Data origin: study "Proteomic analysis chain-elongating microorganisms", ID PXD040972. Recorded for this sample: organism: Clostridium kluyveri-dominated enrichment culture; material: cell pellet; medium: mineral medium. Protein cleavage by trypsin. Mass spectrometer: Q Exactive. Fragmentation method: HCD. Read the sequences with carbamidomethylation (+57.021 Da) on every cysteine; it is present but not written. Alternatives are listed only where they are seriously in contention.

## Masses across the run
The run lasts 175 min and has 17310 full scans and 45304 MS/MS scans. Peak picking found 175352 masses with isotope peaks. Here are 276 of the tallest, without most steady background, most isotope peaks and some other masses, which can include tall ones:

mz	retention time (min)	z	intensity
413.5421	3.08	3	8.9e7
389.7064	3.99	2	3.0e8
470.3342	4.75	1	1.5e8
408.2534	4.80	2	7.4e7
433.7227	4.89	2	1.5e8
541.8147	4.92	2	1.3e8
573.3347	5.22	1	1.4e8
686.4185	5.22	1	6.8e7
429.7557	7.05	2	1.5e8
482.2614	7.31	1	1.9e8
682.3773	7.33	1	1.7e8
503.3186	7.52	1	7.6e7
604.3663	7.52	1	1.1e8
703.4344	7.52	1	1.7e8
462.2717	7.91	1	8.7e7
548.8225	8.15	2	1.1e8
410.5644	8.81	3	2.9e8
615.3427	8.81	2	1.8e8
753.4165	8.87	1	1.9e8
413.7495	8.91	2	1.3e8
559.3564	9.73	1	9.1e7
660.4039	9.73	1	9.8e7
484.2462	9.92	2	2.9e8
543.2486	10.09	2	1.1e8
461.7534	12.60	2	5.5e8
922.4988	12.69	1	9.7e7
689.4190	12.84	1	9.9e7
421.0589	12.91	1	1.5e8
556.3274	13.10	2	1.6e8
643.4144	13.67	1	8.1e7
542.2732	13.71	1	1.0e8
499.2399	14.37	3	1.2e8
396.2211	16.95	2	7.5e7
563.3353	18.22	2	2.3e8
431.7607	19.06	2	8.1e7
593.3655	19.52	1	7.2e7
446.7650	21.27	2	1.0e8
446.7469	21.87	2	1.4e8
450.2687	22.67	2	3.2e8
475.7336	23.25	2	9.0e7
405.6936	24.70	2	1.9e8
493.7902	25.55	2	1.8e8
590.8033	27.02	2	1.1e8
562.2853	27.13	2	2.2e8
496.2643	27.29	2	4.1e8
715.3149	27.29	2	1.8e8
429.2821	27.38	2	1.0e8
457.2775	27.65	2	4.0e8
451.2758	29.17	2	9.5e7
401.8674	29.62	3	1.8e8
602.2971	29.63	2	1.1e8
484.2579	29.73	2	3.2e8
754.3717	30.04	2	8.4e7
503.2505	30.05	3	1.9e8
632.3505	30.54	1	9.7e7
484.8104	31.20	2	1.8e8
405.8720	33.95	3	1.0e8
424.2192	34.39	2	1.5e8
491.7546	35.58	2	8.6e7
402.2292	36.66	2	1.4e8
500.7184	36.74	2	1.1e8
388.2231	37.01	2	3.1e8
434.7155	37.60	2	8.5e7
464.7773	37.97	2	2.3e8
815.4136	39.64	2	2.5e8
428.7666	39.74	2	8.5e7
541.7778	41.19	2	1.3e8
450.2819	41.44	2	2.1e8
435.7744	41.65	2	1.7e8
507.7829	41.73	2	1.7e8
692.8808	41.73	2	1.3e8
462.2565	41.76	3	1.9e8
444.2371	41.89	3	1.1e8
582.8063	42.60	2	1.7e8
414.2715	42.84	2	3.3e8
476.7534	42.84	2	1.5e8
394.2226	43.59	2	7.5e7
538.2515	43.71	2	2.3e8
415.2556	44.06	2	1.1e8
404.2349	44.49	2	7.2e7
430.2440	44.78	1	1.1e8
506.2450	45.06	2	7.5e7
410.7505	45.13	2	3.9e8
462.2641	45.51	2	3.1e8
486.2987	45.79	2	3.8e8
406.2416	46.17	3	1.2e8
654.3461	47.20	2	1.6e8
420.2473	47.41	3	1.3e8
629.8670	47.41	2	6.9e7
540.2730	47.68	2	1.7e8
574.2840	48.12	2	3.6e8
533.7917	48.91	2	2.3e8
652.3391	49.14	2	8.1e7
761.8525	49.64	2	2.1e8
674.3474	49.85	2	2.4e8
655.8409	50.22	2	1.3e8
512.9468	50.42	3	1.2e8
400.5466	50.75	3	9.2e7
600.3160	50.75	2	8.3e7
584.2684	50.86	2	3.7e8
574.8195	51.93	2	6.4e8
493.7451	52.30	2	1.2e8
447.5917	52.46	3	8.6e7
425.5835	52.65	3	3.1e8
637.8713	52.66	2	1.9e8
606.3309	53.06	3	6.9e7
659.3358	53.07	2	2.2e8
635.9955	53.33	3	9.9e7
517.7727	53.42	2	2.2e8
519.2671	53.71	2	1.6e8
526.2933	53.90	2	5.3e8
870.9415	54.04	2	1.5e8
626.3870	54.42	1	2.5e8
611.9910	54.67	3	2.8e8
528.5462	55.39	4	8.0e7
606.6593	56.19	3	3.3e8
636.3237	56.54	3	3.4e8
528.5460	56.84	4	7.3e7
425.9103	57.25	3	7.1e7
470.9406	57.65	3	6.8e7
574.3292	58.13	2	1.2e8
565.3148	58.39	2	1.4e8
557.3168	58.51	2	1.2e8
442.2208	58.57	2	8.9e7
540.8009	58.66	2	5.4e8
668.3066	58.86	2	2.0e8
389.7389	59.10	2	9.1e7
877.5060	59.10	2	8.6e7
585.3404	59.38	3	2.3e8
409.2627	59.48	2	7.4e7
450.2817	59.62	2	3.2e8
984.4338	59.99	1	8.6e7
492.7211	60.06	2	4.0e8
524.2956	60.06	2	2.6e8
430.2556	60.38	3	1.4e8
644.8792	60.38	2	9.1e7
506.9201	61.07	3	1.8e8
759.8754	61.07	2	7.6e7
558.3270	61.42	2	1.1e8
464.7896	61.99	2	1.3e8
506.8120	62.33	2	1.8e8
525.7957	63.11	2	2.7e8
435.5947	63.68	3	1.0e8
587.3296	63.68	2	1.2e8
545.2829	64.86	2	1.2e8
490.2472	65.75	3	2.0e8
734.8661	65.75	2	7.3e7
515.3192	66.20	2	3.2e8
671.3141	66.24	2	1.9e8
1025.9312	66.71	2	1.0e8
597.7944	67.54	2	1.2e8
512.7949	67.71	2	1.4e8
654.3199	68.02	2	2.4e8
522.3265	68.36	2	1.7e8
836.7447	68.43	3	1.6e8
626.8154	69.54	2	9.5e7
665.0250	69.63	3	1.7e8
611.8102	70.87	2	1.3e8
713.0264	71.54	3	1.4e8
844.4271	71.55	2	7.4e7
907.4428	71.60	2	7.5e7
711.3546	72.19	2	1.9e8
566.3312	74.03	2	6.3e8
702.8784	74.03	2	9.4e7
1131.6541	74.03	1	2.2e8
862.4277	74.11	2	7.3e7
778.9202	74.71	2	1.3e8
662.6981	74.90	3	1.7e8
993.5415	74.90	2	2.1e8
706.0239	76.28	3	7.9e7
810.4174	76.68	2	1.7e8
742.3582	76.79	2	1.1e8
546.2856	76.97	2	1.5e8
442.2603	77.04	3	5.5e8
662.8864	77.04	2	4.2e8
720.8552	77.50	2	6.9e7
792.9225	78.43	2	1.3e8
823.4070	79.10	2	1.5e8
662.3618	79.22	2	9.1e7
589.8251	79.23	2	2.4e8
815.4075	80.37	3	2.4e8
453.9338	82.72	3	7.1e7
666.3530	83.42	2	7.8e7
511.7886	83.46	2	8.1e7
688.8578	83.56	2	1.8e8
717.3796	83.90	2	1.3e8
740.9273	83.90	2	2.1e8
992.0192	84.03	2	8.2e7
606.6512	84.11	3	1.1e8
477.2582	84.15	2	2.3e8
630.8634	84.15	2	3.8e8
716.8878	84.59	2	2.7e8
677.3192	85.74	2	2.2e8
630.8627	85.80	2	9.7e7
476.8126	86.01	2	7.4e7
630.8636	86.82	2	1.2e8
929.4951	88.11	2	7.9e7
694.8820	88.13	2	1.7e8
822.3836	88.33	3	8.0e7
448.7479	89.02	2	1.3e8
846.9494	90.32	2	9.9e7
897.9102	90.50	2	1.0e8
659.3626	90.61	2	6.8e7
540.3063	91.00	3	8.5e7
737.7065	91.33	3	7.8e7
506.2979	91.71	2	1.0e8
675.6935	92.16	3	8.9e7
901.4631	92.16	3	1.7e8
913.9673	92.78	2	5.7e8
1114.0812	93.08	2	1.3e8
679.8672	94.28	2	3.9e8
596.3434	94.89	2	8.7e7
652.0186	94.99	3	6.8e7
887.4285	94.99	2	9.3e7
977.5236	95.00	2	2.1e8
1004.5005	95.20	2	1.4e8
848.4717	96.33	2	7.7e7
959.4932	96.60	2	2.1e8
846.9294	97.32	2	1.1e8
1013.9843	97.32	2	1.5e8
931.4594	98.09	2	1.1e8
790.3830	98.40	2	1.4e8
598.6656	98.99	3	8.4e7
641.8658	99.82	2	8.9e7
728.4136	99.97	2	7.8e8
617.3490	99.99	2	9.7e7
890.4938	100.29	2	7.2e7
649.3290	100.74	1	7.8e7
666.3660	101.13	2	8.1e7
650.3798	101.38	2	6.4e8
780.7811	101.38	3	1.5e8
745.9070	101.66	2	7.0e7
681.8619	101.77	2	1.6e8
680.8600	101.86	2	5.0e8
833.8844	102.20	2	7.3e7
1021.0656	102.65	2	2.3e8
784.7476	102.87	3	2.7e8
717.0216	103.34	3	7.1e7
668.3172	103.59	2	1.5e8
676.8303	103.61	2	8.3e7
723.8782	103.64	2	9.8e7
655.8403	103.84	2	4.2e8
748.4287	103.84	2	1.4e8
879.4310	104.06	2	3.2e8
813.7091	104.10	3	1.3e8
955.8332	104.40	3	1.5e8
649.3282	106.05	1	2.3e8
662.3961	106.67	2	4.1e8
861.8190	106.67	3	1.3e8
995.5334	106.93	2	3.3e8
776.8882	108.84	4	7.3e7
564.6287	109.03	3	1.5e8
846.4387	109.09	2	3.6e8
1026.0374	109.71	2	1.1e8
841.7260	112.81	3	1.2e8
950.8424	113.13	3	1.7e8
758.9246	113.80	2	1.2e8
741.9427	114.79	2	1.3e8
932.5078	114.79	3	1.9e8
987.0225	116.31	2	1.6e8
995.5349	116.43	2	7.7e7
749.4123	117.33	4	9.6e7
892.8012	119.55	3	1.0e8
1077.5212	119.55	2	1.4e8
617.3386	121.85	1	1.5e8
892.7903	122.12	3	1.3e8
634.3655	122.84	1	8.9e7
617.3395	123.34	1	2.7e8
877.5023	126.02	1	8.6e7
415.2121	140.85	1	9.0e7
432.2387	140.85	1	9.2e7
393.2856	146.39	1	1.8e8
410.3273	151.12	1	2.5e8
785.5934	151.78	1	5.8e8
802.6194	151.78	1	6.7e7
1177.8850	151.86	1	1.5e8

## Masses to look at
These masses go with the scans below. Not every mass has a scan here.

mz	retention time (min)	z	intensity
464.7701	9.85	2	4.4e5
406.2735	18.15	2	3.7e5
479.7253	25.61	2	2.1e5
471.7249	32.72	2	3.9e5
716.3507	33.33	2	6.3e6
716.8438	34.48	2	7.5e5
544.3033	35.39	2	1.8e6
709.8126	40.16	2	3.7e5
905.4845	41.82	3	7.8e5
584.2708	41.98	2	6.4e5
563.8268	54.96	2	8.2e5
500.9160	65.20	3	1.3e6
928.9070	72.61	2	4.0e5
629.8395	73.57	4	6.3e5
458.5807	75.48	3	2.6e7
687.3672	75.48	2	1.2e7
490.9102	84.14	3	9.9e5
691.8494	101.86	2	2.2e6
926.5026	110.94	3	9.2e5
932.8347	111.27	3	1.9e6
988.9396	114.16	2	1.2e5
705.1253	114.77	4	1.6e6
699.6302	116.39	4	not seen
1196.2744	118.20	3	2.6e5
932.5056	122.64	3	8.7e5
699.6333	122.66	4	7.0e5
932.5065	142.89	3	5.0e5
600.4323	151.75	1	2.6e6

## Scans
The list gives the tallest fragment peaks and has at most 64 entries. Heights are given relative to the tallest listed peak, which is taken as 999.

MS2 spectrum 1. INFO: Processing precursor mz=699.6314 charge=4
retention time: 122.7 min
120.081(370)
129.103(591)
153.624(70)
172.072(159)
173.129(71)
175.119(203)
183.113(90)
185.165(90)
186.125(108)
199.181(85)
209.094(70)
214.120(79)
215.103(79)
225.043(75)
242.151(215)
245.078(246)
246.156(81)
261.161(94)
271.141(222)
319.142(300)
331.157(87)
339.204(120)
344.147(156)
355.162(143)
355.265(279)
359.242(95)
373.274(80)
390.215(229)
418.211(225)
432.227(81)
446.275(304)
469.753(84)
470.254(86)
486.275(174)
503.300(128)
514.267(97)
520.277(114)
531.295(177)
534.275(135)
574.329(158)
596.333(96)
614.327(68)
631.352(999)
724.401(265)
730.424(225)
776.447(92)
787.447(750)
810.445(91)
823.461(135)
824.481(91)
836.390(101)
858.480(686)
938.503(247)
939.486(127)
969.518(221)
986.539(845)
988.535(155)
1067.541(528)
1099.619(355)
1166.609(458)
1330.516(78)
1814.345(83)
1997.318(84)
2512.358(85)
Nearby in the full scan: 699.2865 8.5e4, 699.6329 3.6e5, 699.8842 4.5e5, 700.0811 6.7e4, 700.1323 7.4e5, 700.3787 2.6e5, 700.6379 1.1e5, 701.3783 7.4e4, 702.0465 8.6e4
Suggested sequence: AGIKPEQVDEVIFGNVIQAGVGQSLAR, probability 0.99
Peak identities: {"120.081": "imm(F)", "172.072": "GN internal", "175.119": "y1", "186.125": "NV-CO internal", "214.120": "NV internal", "215.103": "VD internal", "242.151": "b3", "245.078": "DE internal", "246.156": "y2", "261.161": "IF internal", "271.141": "GNV internal", "319.142": "FGN internal", "344.147": "VDE internal", "355.162": "PEQ internal", "359.242": "y3", "418.211": "FGNV internal", "432.227": "IFGN internal", "446.275": "y4", "469.753": "b9(2+)", "470.254": "b9(2+) 13C", "534.275": "b10(2+)", "574.329": "y5", "596.333": "b6", "614.327": "y6-NH3", "631.352": "y6", "724.401": "b7", "730.424": "y7", "787.447": "y8", "823.461": "b8", "858.480": "y9", "938.503": "b9", "969.518": "b18(2+)", "986.539": "y10", "1067.541": "b10", "1099.619": "y11", "1166.609": "b11"}

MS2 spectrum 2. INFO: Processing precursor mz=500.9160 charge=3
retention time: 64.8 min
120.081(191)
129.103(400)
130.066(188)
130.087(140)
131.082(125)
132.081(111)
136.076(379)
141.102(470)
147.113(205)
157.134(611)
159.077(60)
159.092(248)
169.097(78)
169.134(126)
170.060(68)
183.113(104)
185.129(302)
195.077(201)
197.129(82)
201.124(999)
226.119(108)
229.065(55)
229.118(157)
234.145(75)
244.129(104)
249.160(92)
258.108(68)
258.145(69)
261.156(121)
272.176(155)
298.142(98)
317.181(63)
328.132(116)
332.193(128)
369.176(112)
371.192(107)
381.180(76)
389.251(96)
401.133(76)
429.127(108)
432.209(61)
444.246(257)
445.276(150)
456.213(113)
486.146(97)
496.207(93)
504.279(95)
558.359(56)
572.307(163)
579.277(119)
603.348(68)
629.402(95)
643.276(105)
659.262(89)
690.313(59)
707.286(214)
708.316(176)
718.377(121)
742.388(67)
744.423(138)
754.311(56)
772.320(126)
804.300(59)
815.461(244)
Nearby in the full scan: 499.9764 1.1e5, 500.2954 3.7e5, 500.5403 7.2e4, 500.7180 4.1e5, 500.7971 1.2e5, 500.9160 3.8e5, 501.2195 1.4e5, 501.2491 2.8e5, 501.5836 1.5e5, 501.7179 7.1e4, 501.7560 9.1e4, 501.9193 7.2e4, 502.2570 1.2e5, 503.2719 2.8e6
Suggested sequence: unknown

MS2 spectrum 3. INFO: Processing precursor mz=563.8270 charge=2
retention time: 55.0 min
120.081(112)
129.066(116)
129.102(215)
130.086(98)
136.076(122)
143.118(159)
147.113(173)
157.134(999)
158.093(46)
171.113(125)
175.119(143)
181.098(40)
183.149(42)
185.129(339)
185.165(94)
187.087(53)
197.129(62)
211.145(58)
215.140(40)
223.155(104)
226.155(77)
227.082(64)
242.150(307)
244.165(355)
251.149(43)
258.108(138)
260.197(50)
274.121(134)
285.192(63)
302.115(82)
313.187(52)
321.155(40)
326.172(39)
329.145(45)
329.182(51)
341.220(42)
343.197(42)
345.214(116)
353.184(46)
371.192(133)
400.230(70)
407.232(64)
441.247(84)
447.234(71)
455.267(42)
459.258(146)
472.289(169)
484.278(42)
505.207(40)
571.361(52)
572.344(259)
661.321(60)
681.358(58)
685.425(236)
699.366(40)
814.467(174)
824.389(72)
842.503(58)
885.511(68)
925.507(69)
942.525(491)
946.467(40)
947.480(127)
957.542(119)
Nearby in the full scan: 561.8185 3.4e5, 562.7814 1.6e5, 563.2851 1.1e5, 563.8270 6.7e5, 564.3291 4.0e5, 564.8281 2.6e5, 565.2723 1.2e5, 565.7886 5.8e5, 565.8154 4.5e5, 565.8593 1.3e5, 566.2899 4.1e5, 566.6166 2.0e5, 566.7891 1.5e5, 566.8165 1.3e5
Suggested sequence: ALGAEIINTPK, probability 0.99
Peak identities: {"129.066": "GA internal", "129.102": "y1-H2O", "130.086": "y1-NH3", "143.118": "LG-CO internal", "147.113": "y1", "157.134": "a2", "171.113": "LG internal", "185.129": "b2", "226.155": "y2-H2O", "242.150": "b3", "244.165": "y2", "258.108": "GAE internal", "285.192": "a4", "313.187": "b4", "329.182": "INT internal", "341.220": "IIN internal", "345.214": "y3", "371.192": "LGAE internal", "441.247": "y4-H2O", "459.258": "y4", "572.344": "y5", "685.425": "y6", "814.467": "y7", "885.511": "y8", "925.507": "y9-NH3", "942.525": "y9"}

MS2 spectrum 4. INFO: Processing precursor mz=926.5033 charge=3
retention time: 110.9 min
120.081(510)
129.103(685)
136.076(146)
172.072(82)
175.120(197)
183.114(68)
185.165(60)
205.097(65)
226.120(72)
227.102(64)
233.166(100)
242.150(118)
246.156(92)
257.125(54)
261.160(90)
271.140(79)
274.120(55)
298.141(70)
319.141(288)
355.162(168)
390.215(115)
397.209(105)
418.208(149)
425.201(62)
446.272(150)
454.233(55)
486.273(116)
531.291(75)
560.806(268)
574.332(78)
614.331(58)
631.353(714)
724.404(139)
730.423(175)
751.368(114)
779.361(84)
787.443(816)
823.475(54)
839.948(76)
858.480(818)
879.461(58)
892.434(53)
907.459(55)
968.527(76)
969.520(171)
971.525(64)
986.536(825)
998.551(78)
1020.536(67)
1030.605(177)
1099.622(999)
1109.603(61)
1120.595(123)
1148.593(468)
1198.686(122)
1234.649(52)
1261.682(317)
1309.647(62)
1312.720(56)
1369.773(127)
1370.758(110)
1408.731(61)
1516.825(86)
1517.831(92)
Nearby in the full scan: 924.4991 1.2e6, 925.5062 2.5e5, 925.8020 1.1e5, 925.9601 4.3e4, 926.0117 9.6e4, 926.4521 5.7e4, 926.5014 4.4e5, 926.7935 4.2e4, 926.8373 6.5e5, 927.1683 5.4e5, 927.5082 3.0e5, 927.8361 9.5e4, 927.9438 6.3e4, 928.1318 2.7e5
Compared with scan 1, the neutral mass is about 18.01 Da lighter. Recurring here: that scan's y4, y5, y6, y7, y8, y9, y10 and y11. Shifted by that mass: that scan's b11 to 1148.593.
Suggested sequence: AGIKPEQVD(-18.01)EVIFGNVIQAGVGQSLAR, probability 0.75 or AGIKPEQVDE(-18.01)VIFGNVIQAGVGQSLAR, probability 0.10
These differ only in where the modification sits.
Peak identities under the best match: {"120.081": "imm(F)", "172.072": "GN internal", "175.120": "y1", "205.097": "FG internal", "227.102": "PE internal", "233.166": "IF-CO internal", "242.150": "b3", "246.156": "y2", "257.125": "QAG internal", "261.160": "IF internal", "271.140": "GNV internal", "319.141": "FGN internal", "355.162": "PEQ internal", "418.208": "FGNV internal", "425.201": "VD(-18.01)EV internal", "446.272": "y4", "454.233": "PEQV internal", "574.332": "y5", "614.331": "y6-NH3", "631.353": "y6", "724.404": "b7", "730.423": "y7", "787.443": "y8", "823.475": "b8", "839.948": "b16(2+)", "858.480": "y9", "968.527": "y10-H2O", "969.520": "y10-NH3", "986.536": "y10", "1099.622": "y11", "1120.595": "a11", "1148.593": "b11", "1198.686": "y12", "1261.682": "b12", "1312.720": "y13", "1369.773": "y14", "1408.731": "b13", "1516.825": "y15", "1517.831": "y15 13C"}

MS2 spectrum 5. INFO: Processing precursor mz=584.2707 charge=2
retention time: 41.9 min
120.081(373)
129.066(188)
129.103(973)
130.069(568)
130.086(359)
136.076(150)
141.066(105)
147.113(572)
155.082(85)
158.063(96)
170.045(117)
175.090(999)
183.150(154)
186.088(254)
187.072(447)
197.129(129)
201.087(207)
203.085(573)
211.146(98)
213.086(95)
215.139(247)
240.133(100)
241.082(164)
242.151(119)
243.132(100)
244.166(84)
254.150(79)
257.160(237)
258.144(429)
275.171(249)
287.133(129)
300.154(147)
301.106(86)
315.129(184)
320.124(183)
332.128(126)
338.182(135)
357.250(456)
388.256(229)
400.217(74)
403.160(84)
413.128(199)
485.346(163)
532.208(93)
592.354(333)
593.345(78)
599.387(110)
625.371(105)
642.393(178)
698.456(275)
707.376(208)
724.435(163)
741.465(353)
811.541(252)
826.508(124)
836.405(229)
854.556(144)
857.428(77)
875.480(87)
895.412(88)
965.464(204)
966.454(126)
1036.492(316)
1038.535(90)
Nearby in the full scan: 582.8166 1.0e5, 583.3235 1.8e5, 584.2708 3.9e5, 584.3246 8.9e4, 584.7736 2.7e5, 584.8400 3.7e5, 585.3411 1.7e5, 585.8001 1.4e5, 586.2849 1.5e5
Suggested sequence: MAEEDGFIQK, probability 0.99
Peak identities: {"120.081": "imm(F)", "129.103": "y1-H2O", "130.086": "y1-NH3", "147.113": "y1", "175.090": "a2", "203.085": "b2", "257.160": "y2-H2O", "258.144": "y2-NH3", "275.171": "y2", "320.124": "DGF internal", "332.128": "b3", "388.256": "y3", "592.354": "y5", "707.376": "y6", "836.405": "y7", "965.464": "y8", "1036.492": "y9"}

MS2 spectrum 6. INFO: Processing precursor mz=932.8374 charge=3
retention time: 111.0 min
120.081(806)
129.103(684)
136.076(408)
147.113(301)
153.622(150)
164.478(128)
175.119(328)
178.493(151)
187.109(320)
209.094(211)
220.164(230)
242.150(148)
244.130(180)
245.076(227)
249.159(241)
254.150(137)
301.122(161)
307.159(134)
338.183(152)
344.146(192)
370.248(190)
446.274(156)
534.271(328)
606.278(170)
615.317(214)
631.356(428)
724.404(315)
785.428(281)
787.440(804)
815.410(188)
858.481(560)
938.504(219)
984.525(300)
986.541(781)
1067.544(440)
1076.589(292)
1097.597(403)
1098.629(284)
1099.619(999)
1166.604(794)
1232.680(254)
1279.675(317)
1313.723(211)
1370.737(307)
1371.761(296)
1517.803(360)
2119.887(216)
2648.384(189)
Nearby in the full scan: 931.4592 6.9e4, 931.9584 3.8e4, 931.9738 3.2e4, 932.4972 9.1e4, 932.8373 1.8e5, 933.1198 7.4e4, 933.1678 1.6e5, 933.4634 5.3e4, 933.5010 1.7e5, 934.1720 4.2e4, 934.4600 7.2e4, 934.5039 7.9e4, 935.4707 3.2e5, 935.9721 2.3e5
Compared with scan 1, the neutral mass is about 0.99 Da heavier. Shared peaks include that scan's b11, y1, y4, y6, y8, y9, y10 and y11.
Suggested sequence: AGIKPEQVDEVIFGN(+0.98)VIQAGVGQSLAR, probability 0.95
Peak identities: {"120.081": "imm(F)", "175.119": "y1", "242.150": "b3", "245.076": "DE internal", "344.146": "VDE internal", "370.248": "b4", "446.274": "y4", "534.271": "b10(2+)", "631.356": "y6", "724.404": "b7", "787.440": "y8", "858.481": "y9", "938.504": "b9", "986.541": "y10", "1067.544": "b10", "1099.619": "y11", "1166.604": "b11", "1279.675": "b12", "1313.723": "y13", "1370.737": "y14", "1517.803": "y15"}

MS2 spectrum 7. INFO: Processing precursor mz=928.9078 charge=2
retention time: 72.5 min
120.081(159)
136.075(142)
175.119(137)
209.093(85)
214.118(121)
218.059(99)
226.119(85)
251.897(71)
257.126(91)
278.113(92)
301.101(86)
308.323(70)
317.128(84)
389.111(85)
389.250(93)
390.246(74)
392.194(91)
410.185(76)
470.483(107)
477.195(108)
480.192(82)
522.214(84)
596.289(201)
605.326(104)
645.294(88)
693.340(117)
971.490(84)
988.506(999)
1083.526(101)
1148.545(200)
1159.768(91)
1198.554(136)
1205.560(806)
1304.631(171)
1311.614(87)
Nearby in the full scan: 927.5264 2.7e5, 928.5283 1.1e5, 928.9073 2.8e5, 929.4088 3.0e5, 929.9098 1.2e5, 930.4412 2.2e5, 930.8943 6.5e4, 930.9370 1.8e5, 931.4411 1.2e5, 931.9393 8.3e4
Suggested sequence: FGMGCVGCPSAQSETLR, probability 0.90
Peak identities: {"120.081": "imm(F)", "175.119": "y1", "218.059": "GC internal", "317.128": "GCV internal", "389.250": "y3", "605.326": "y5", "971.490": "y9-NH3", "988.506": "y9", "1148.545": "y10", "1205.560": "y11", "1304.631": "y12"}

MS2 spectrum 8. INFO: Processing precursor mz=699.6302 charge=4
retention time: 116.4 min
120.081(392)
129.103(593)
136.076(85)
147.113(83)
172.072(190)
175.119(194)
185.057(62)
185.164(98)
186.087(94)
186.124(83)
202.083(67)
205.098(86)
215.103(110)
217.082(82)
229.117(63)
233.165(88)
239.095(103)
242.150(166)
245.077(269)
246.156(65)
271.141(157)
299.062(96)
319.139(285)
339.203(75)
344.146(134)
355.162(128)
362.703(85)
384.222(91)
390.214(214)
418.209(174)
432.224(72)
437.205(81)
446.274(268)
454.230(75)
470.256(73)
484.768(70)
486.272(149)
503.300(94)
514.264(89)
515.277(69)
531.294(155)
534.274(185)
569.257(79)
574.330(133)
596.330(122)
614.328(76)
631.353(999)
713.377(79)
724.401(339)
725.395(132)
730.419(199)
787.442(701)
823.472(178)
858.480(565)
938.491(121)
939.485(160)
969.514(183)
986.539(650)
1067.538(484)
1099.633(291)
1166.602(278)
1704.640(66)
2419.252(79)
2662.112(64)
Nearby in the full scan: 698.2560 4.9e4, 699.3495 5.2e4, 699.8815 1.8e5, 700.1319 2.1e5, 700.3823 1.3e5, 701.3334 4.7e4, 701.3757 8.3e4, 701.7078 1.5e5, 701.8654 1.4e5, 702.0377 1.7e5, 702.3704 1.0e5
The same precursor as scan 1, but 6 min earlier. Recurring here: scan 1's y4, y5, y6, y7, y8, y9, y10 and y11.
Suggested sequence: AGIKPEQVDEVIFGNVIQAGVGQSLAR, probability 0.99
Peak identities: {"120.081": "imm(F)", "172.072": "GN internal", "175.119": "y1", "186.087": "GQ internal", "205.098": "FG internal", "215.103": "VD internal", "217.082": "DE-CO internal", "229.117": "EV internal", "242.150": "b3", "245.077": "DE internal", "246.156": "y2", "271.141": "GNV internal", "319.139": "FGN internal", "344.146": "VDE internal", "355.162": "PEQ internal", "362.703": "b7(2+)", "384.222": "GNVI internal", "418.209": "FGNV internal", "432.224": "IFGN internal", "446.274": "y4", "454.230": "PEQV internal", "484.768": "y10-H2O(2+)", "534.274": "b10(2+)", "569.257": "PEQVD internal", "574.330": "y5", "614.328": "y6-NH3", "631.353": "y6", "724.401": "b7", "730.419": "y7", "787.442": "y8", "823.472": "b8", "858.480": "y9", "938.491": "b9", "969.514": "b18(2+)", "986.539": "y10", "1067.538": "b10", "1099.633": "y11", "1166.602": "b11", "2419.252": "b24-H2O"}

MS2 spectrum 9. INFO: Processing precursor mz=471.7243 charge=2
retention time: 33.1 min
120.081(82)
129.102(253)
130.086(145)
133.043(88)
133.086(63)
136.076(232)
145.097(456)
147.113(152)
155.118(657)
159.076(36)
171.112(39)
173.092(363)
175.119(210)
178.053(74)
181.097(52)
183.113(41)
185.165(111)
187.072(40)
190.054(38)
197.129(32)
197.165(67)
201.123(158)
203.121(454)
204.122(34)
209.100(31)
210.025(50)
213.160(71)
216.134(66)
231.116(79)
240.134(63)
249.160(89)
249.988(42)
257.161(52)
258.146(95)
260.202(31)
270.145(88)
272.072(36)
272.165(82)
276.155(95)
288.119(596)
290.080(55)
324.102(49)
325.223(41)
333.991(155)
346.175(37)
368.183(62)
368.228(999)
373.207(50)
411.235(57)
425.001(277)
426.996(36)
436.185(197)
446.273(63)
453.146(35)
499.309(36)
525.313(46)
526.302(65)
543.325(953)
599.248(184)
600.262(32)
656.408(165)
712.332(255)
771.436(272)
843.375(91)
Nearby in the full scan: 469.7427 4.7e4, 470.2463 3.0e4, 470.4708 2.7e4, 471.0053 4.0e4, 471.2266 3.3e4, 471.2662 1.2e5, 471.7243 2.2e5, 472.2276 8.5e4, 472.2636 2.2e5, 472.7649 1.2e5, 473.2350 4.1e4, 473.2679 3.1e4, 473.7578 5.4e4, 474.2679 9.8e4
Suggested sequence: VMLYCEK, probability 0.99
Peak identities: {"129.102": "y1-H2O", "130.086": "y1-NH3", "133.043": "imm(C(cam))", "136.076": "imm(Y)", "147.113": "y1", "203.121": "a2", "231.116": "b2", "258.146": "y2-H2O", "276.155": "y2", "436.185": "y3", "453.146": "YCE internal", "599.248": "y4", "712.332": "y5", "843.375": "y6"}

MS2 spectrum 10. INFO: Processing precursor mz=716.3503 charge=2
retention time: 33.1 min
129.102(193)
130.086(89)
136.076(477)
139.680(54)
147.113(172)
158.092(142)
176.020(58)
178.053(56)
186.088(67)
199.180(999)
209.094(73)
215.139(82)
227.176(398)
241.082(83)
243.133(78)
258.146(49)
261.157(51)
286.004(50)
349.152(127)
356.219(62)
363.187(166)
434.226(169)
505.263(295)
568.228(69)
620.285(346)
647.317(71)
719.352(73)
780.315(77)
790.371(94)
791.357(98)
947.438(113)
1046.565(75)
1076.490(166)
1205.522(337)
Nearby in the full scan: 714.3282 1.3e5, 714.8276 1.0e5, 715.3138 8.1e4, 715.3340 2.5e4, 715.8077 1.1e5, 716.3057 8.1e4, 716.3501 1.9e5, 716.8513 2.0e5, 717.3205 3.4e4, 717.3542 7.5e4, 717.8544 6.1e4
Suggested sequence: LIEENNVDAASEK, probability 0.99
Peak identities: {"129.102": "y1-H2O", "130.086": "y1-NH3", "147.113": "y1", "199.180": "a2", "215.139": "IE-CO internal", "227.176": "b2", "243.133": "IE internal", "258.146": "y2-H2O", "356.219": "b3", "363.187": "y3", "434.226": "y4", "505.263": "y5", "620.285": "y6", "719.352": "y7", "947.438": "y9", "1076.490": "y10", "1205.522": "y11"}

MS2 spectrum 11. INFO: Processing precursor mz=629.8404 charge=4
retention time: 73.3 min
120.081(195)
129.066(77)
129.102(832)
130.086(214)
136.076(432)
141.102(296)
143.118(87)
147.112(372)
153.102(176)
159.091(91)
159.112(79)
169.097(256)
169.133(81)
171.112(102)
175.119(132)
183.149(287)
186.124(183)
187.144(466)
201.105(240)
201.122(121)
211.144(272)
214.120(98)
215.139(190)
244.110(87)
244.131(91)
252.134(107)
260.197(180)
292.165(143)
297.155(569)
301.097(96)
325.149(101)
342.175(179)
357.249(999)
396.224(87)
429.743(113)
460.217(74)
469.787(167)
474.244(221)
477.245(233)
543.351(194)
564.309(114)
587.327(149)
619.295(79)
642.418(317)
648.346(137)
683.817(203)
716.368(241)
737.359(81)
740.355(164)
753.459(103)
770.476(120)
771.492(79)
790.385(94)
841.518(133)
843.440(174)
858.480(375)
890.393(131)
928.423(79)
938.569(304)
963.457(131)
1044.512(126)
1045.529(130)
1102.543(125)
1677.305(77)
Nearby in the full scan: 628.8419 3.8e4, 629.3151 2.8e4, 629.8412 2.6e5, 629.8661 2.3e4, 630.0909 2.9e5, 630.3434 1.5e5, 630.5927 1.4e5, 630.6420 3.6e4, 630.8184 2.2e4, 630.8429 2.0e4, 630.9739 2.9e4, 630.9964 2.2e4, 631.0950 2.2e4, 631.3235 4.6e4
Suggested sequence: YKGQPYKENEELVPAQVSVPLK, probability 0.99
Peak identities: {"129.102": "y1-H2O", "130.086": "y1-NH3", "136.076": "imm(Y)", "147.112": "y1", "260.197": "y2", "292.165": "b2", "297.155": "PAQ internal", "357.249": "y3", "396.224": "VPAQ internal", "460.217": "b4-NH3", "469.787": "y9(2+)", "477.245": "b4", "543.351": "y5", "619.295": "b10(2+)", "642.418": "y6", "683.817": "b11(2+)", "737.359": "b6", "740.355": "b12(2+)", "770.476": "y7", "841.518": "y8", "938.569": "y9"}

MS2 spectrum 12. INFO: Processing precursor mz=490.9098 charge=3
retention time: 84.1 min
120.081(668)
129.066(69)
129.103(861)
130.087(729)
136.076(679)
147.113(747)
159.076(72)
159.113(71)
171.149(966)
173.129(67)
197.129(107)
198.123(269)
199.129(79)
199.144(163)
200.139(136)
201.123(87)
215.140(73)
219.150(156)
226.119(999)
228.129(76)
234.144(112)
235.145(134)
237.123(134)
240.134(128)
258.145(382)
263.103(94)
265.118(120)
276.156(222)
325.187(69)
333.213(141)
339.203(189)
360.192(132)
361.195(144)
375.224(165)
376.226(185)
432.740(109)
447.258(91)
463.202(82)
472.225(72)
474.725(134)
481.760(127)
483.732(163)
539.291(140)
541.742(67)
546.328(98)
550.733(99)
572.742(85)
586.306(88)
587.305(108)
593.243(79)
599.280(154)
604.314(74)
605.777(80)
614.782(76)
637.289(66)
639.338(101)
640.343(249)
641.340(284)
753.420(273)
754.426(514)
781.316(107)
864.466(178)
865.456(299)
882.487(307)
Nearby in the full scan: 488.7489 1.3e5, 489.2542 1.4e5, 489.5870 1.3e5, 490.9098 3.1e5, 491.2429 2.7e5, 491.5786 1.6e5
Suggested sequence: unknown

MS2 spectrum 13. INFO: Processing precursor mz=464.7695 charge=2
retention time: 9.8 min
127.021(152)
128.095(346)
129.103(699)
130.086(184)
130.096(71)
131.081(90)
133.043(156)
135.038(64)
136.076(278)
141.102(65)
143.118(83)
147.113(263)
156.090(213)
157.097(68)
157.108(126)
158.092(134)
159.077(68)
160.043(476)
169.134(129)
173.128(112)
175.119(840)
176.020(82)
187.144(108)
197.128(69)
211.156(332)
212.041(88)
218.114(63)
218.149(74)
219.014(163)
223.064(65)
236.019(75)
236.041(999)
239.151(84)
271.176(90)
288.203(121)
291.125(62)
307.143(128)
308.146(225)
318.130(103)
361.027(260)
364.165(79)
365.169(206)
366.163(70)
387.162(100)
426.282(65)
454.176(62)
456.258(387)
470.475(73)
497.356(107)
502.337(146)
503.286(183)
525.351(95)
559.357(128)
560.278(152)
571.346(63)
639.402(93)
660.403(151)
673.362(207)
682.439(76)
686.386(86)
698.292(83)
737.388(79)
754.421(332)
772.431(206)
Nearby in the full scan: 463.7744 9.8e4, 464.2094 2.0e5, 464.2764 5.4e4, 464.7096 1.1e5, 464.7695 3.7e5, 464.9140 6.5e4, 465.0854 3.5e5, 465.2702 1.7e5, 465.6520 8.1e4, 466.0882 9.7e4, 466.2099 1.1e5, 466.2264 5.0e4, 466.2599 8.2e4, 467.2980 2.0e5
Suggested sequence: RVIGVGGDR, probability 0.99
Peak identities: {"157.108": "y1-H2O", "158.092": "y1-NH3", "175.119": "y1", "239.151": "b2-NH3", "387.162": "y4-NH3", "426.282": "b4", "456.258": "prec-NH3(2+)", "497.356": "a5", "525.351": "b5", "560.278": "y6", "673.362": "y7", "737.388": "b8-NH3", "754.421": "b8", "772.431": "y8"}

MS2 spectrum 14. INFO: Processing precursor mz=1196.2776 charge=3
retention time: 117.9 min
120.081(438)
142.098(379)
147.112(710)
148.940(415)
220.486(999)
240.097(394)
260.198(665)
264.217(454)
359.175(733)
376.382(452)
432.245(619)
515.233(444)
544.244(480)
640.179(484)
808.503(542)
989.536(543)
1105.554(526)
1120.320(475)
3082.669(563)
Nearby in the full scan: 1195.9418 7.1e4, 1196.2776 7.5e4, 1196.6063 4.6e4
Suggested sequence: MVQQGAFVYGNIGNEAPLYIKDNQIFEIGDIK isolated at M+2, probability 0.45 or MVQQGAFVYGNIGNEAPLYIKDN(+0.98)QIFEIGDIK isolated at M+1, probability 0.10 or anything else, probability 0.45
Either deamidation, or the instrument picked a heavier isotope.
Peak identities under the best match: {"120.081": "imm(F)", "147.112": "y1", "260.198": "y2", "359.175": "b3", "432.245": "y4"}

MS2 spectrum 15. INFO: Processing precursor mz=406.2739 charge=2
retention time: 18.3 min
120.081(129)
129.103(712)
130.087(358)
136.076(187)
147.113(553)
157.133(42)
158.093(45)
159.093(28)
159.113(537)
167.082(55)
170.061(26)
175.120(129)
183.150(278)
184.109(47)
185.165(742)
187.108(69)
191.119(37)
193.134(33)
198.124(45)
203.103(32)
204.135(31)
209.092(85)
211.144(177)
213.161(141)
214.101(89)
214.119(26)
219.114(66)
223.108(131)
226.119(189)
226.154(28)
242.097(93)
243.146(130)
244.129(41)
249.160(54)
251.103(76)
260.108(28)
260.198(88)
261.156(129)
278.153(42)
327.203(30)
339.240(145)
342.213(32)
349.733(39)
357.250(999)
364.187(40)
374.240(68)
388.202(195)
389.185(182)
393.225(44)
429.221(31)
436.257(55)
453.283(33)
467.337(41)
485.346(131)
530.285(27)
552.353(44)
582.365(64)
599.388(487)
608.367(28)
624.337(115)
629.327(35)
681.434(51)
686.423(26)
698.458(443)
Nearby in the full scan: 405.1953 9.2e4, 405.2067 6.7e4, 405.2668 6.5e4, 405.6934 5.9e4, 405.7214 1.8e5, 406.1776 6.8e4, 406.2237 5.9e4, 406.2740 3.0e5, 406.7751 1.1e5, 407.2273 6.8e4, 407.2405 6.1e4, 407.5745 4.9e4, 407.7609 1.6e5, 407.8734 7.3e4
Suggested sequence: IVNKPIK, probability 0.65 or LVNKPLK, probability 0.30
Leucine and isoleucine cannot be told apart here.
Peak identities under the best match: {"129.103": "y1-H2O", "130.087": "y1-NH3", "147.113": "y1", "183.150": "PI-CO internal", "185.165": "a2", "211.144": "PI internal", "213.161": "b2", "214.119": "VN internal", "226.154": "KP internal", "243.146": "NK internal", "260.198": "y2", "327.203": "b3", "339.240": "y3-H2O", "342.213": "VNK internal", "349.733": "y6(2+)", "357.250": "y3", "453.283": "NKPI internal", "467.337": "y4-H2O", "485.346": "y4", "552.353": "b5", "582.365": "y5-NH3", "599.388": "y5", "681.434": "y6-NH3", "698.458": "y6"}

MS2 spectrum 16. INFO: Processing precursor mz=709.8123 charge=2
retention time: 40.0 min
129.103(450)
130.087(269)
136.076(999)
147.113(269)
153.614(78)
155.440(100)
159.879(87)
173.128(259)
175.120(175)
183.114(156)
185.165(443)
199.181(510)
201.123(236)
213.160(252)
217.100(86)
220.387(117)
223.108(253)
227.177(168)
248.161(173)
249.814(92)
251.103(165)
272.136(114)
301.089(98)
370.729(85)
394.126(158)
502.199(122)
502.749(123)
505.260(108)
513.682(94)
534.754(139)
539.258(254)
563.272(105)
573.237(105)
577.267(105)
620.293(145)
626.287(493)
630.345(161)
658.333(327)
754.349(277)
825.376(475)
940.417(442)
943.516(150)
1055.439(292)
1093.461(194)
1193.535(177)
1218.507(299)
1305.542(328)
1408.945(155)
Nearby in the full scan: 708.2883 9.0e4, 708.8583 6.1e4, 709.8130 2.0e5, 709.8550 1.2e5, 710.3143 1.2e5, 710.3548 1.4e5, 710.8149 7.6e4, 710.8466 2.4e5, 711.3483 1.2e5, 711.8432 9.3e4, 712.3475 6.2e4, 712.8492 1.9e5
Suggested sequence: ISYDDAQSSYNR, probability 0.99
Peak identities: {"136.076": "imm(Y)", "173.128": "a2", "175.120": "y1", "183.114": "b2-H2O", "201.123": "b2", "223.108": "SY-CO internal", "251.103": "SY internal", "272.136": "y2-NH3", "394.126": "YDD internal", "539.258": "y4", "626.287": "y5", "754.349": "y6", "825.376": "y7", "940.417": "y8", "1055.439": "y9", "1218.507": "y10", "1305.542": "y11"}

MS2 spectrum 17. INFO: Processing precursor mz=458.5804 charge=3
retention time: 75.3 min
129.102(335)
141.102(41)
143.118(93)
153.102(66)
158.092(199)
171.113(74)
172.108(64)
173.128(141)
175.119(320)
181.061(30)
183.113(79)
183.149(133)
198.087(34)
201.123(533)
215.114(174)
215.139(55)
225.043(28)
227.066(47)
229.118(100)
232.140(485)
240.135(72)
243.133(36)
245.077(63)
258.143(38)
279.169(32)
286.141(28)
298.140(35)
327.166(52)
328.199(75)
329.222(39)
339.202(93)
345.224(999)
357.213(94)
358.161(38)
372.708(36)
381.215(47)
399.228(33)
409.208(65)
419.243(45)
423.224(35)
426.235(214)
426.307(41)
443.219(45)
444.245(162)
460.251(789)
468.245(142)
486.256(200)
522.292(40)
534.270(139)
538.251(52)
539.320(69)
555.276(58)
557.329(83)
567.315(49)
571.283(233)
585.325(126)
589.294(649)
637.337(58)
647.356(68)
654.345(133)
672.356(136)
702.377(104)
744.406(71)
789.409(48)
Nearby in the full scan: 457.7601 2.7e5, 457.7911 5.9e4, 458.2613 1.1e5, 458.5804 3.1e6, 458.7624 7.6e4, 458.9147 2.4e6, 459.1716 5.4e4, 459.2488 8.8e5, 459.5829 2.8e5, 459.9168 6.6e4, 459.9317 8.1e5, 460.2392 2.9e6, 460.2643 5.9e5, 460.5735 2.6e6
Suggested sequence: DLKEVSLEDLGR, probability 0.99
Peak identities: {"143.118": "LG-CO internal", "158.092": "y1-NH3", "171.113": "LG internal", "175.119": "y1", "201.123": "a2", "215.114": "y2-NH3", "215.139": "LE-CO internal", "227.066": "ED-H2O internal", "229.118": "b2", "232.140": "y2", "240.135": "KE-H2O internal", "243.133": "LE internal", "245.077": "ED internal", "258.143": "KE internal", "286.141": "DLG internal", "328.199": "y3-NH3", "329.222": "a3", "339.202": "b3-H2O", "345.224": "y3", "357.213": "b3", "358.161": "LED internal", "444.245": "KEVS internal", "460.251": "y4", "468.245": "b4-H2O", "486.256": "b4", "557.329": "a5", "567.315": "b5-H2O", "571.283": "y5-H2O", "585.325": "b5", "589.294": "y5", "654.345": "b6-H2O", "672.356": "b6", "702.377": "y6", "789.409": "y7"}

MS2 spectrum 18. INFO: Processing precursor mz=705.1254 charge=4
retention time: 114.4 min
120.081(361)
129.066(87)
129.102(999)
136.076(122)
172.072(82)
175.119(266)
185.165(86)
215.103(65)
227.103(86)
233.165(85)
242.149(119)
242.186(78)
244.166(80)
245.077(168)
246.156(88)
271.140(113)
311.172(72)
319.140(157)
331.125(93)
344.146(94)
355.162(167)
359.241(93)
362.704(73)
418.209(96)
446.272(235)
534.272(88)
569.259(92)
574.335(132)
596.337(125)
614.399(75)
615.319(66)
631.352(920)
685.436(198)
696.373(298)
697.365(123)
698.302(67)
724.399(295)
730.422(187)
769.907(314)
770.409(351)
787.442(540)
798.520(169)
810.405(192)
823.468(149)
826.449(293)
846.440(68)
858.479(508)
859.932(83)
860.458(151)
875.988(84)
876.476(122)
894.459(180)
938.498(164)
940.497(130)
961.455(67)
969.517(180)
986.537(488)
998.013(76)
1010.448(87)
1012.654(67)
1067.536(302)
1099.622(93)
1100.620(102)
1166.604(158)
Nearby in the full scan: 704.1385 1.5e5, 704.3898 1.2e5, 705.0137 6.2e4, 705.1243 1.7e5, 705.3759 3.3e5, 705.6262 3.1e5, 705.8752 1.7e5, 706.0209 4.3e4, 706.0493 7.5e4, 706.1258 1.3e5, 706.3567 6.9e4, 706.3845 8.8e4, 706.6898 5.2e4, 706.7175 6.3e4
Suggested sequence: no reliable match

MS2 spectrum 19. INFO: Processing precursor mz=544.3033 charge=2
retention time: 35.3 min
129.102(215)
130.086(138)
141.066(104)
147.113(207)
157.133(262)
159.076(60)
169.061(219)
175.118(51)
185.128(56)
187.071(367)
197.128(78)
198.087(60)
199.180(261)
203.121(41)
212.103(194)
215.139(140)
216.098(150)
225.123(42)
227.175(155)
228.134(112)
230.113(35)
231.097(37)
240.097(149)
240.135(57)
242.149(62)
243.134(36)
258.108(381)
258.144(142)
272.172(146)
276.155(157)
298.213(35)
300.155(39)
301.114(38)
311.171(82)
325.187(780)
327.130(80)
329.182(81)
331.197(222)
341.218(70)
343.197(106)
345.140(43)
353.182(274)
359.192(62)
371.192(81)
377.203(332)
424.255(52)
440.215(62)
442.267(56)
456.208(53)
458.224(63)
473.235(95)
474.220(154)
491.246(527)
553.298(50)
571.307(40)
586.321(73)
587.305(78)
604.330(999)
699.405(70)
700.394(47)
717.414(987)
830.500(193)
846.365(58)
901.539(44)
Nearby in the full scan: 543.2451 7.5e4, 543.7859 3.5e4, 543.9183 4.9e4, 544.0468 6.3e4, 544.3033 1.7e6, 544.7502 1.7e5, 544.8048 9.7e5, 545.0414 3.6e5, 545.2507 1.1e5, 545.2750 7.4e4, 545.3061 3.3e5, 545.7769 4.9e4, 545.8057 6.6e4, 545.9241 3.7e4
Suggested sequence: EGAIIINTEK, probability 0.99
Peak identities: {"129.102": "y1-H2O", "130.086": "y1-NH3", "147.113": "y1", "157.133": "AI-CO internal", "159.076": "a2", "169.061": "b2-H2O", "185.128": "AI internal", "187.071": "b2", "198.087": "NT-H2O internal", "199.180": "II-CO internal", "216.098": "NT internal", "227.175": "II internal", "228.134": "IN internal", "230.113": "a3", "231.097": "TE internal", "240.097": "b3-H2O", "242.149": "GAI internal", "258.108": "b3", "258.144": "y2-H2O", "276.155": "y2", "298.213": "AII internal", "311.171": "INT-H2O internal", "327.130": "NTE-H2O internal", "329.182": "INT internal", "341.218": "IIN internal", "343.197": "a4", "345.140": "NTE internal", "353.182": "b4-H2O", "359.192": "y3-H2O", "371.192": "b4", "377.203": "y3", "442.267": "y8-H2O(2+)", "458.224": "INTE internal", "473.235": "y4-H2O", "474.220": "y4-NH3", "491.246": "y4", "586.321": "y5-H2O", "587.305": "y5-NH3", "604.330": "y5", "699.405": "y6-H2O", "700.394": "y6-NH3", "717.414": "y6", "830.500": "y7", "901.539": "y8"}

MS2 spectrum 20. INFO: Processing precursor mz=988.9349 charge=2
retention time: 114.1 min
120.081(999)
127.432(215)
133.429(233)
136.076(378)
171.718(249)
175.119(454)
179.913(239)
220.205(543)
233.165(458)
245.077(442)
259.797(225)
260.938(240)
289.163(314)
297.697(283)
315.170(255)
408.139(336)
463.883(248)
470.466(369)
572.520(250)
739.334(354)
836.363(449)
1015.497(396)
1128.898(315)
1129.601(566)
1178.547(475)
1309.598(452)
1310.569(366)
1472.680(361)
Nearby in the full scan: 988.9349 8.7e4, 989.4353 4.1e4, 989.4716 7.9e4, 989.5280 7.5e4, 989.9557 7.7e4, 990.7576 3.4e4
Suggested sequence: FIDEYMYYLQEYSGR, probability 0.90
Peak identities: {"120.081": "imm(F)", "136.076": "imm(Y)", "175.119": "y1", "233.165": "a2", "245.077": "DE internal", "408.139": "DEY internal", "739.334": "y6", "1015.497": "y8", "1178.547": "y9", "1309.598": "y10", "1472.680": "y11"}

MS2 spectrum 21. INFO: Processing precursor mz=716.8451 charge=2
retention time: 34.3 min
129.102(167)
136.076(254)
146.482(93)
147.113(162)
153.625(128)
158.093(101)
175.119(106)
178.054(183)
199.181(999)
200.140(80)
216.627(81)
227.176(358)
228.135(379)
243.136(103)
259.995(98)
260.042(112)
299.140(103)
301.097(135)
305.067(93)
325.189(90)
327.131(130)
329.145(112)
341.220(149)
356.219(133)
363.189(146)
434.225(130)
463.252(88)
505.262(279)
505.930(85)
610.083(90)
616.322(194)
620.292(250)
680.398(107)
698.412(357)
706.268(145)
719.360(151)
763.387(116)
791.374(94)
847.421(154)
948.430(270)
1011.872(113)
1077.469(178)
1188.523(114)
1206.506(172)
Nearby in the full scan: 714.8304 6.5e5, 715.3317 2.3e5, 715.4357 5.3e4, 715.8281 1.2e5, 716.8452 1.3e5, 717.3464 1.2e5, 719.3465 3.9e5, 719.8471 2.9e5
Compared with scan 10, the neutral mass is about 0.99 Da heavier. Recurring here: that scan's b2, b3, y1, y3, y4, y5, y6 and y7. Shifted by that mass: scan 10's y9 to 948.430, y10 to 1077.469, y11 to 1206.506.
Suggested sequence: LIEENN(+0.98)VDAASEK, probability 0.60 or LIEEN(+0.98)NVDAASEK, probability 0.40
These differ only in where the modification sits.
Peak identities under the best match: {"129.102": "y1-H2O", "147.113": "y1", "199.181": "a2", "227.176": "b2", "243.136": "IE internal", "329.145": "NN(+0.98)V internal", "356.219": "b3", "363.189": "y3", "434.225": "y4", "505.262": "y5", "620.292": "y6", "719.360": "y7", "948.430": "y9", "1077.469": "y10", "1206.506": "y11"}

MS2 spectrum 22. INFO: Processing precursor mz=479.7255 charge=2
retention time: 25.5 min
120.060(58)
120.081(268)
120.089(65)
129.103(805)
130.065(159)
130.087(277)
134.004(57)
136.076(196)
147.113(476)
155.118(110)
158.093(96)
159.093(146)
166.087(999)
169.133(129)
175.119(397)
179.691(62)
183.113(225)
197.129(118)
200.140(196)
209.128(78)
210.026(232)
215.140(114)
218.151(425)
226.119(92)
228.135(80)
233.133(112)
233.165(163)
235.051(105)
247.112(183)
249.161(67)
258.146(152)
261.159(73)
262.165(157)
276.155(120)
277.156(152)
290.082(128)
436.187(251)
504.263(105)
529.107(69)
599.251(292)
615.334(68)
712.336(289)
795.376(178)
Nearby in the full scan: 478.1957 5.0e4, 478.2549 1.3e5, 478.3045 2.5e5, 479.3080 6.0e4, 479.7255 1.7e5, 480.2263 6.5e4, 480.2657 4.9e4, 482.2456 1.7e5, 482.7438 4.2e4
Against scan 9, the neutral mass is about 16.00 Da heavier. Recurring here: scan 9's y1, y2, y3, y4 and y5. Moved by the same mass: that scan's b2 to 247.112.
Suggested sequence: VM(+15.99)LYCEK, probability 0.90
Peak identities: {"129.103": "y1-H2O", "130.087": "y1-NH3", "136.076": "imm(Y)", "147.113": "y1", "183.113": "b2-CH4SO", "247.112": "b2", "258.146": "y2-H2O", "276.155": "y2", "436.187": "y3", "599.251": "y4", "712.336": "y5", "795.376": "y6-CH4SO"}

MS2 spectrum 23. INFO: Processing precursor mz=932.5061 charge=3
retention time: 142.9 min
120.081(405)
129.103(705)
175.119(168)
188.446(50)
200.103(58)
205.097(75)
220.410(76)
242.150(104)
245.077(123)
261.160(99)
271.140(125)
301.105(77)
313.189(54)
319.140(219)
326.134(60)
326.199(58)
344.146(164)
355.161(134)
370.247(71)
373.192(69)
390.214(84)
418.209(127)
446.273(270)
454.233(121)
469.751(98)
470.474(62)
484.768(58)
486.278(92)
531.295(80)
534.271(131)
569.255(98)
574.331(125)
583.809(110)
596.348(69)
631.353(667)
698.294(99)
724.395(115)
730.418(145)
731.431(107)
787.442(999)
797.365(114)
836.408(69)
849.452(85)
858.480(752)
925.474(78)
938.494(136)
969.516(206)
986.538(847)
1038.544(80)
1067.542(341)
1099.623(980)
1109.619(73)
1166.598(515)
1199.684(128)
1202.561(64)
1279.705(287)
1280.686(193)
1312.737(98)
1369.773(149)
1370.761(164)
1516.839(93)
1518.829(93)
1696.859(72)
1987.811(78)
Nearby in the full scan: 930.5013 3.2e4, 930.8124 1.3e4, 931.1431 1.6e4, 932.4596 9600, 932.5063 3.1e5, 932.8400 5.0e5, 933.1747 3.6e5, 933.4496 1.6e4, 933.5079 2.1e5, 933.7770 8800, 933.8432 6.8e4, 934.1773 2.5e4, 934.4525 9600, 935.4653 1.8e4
Same neutral mass as scan 1, at another charge, but 20 min later. Recurring here: scan 1's y4, y5, y6, y7, y8, y9, y10 and y11.
Suggested sequence: AGIKPEQVDEVIFGNVIQAGVGQSLAR, probability 0.99
Peak identities: {"120.081": "imm(F)", "175.119": "y1", "200.103": "QA internal", "205.097": "FG internal", "242.150": "b3", "245.077": "DE internal", "261.160": "IF internal", "271.140": "GNV internal", "313.189": "IQA internal", "319.140": "FGN internal", "326.134": "VDE-H2O internal", "344.146": "VDE internal", "355.161": "PEQ internal", "370.247": "b4", "418.209": "FGNV internal", "446.273": "y4", "454.233": "PEQV internal", "469.751": "b9(2+)", "484.768": "y10-H2O(2+)", "534.271": "b10(2+)", "569.255": "PEQVD internal", "574.331": "y5", "583.809": "b11(2+)", "596.348": "b6", "631.353": "y6", "724.395": "b7", "730.418": "y7", "787.442": "y8", "858.480": "y9", "938.494": "b9", "969.516": "b18(2+)", "986.538": "y10", "1067.542": "b10", "1099.623": "y11", "1166.598": "b11", "1279.705": "b12", "1312.737": "y13", "1369.773": "y14", "1516.839": "y15"}

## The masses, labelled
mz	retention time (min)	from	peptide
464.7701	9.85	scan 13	RVIGVGGDR
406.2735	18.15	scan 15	IVNKPIK (I or L uncertain)
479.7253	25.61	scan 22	VM(+15.99)LYCEK
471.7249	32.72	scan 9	VMLYCEK
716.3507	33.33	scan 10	LIEENNVDAASEK
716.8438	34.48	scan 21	LIEENN(+0.98)VDAASEK (site uncertain)
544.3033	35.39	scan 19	EGAIIINTEK
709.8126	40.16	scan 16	ISYDDAQSSYNR
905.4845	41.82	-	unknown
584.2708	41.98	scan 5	MAEEDGFIQK
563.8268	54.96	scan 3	ALGAEIINTPK
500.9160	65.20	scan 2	unknown
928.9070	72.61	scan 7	FGMGCVGCPSAQSETLR
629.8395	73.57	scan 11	YKGQPYKENEELVPAQVSVPLK
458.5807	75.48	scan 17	DLKEVSLEDLGR
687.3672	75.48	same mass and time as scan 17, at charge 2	DLKEVSLEDLGR
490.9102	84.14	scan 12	unknown
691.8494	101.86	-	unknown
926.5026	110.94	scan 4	AGIKPEQVD(-18.01)EVIFGNVIQAGVGQSLAR (site uncertain)
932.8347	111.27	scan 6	AGIKPEQVDEVIFGN(+0.98)VIQAGVGQSLAR
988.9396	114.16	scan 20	FIDEYMYYLQEYSGR
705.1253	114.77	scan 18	unknown
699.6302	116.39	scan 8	AGIKPEQVDEVIFGNVIQAGVGQSLAR
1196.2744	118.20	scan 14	MVQQGAFVYGNIGNEAPLYIKDNQIFEIGDIK isolated at M+2 (only a guess)
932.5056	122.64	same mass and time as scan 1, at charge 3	AGIKPEQVDEVIFGNVIQAGVGQSLAR
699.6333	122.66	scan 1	AGIKPEQVDEVIFGNVIQAGVGQSLAR
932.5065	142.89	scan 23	AGIKPEQVDEVIFGNVIQAGVGQSLAR
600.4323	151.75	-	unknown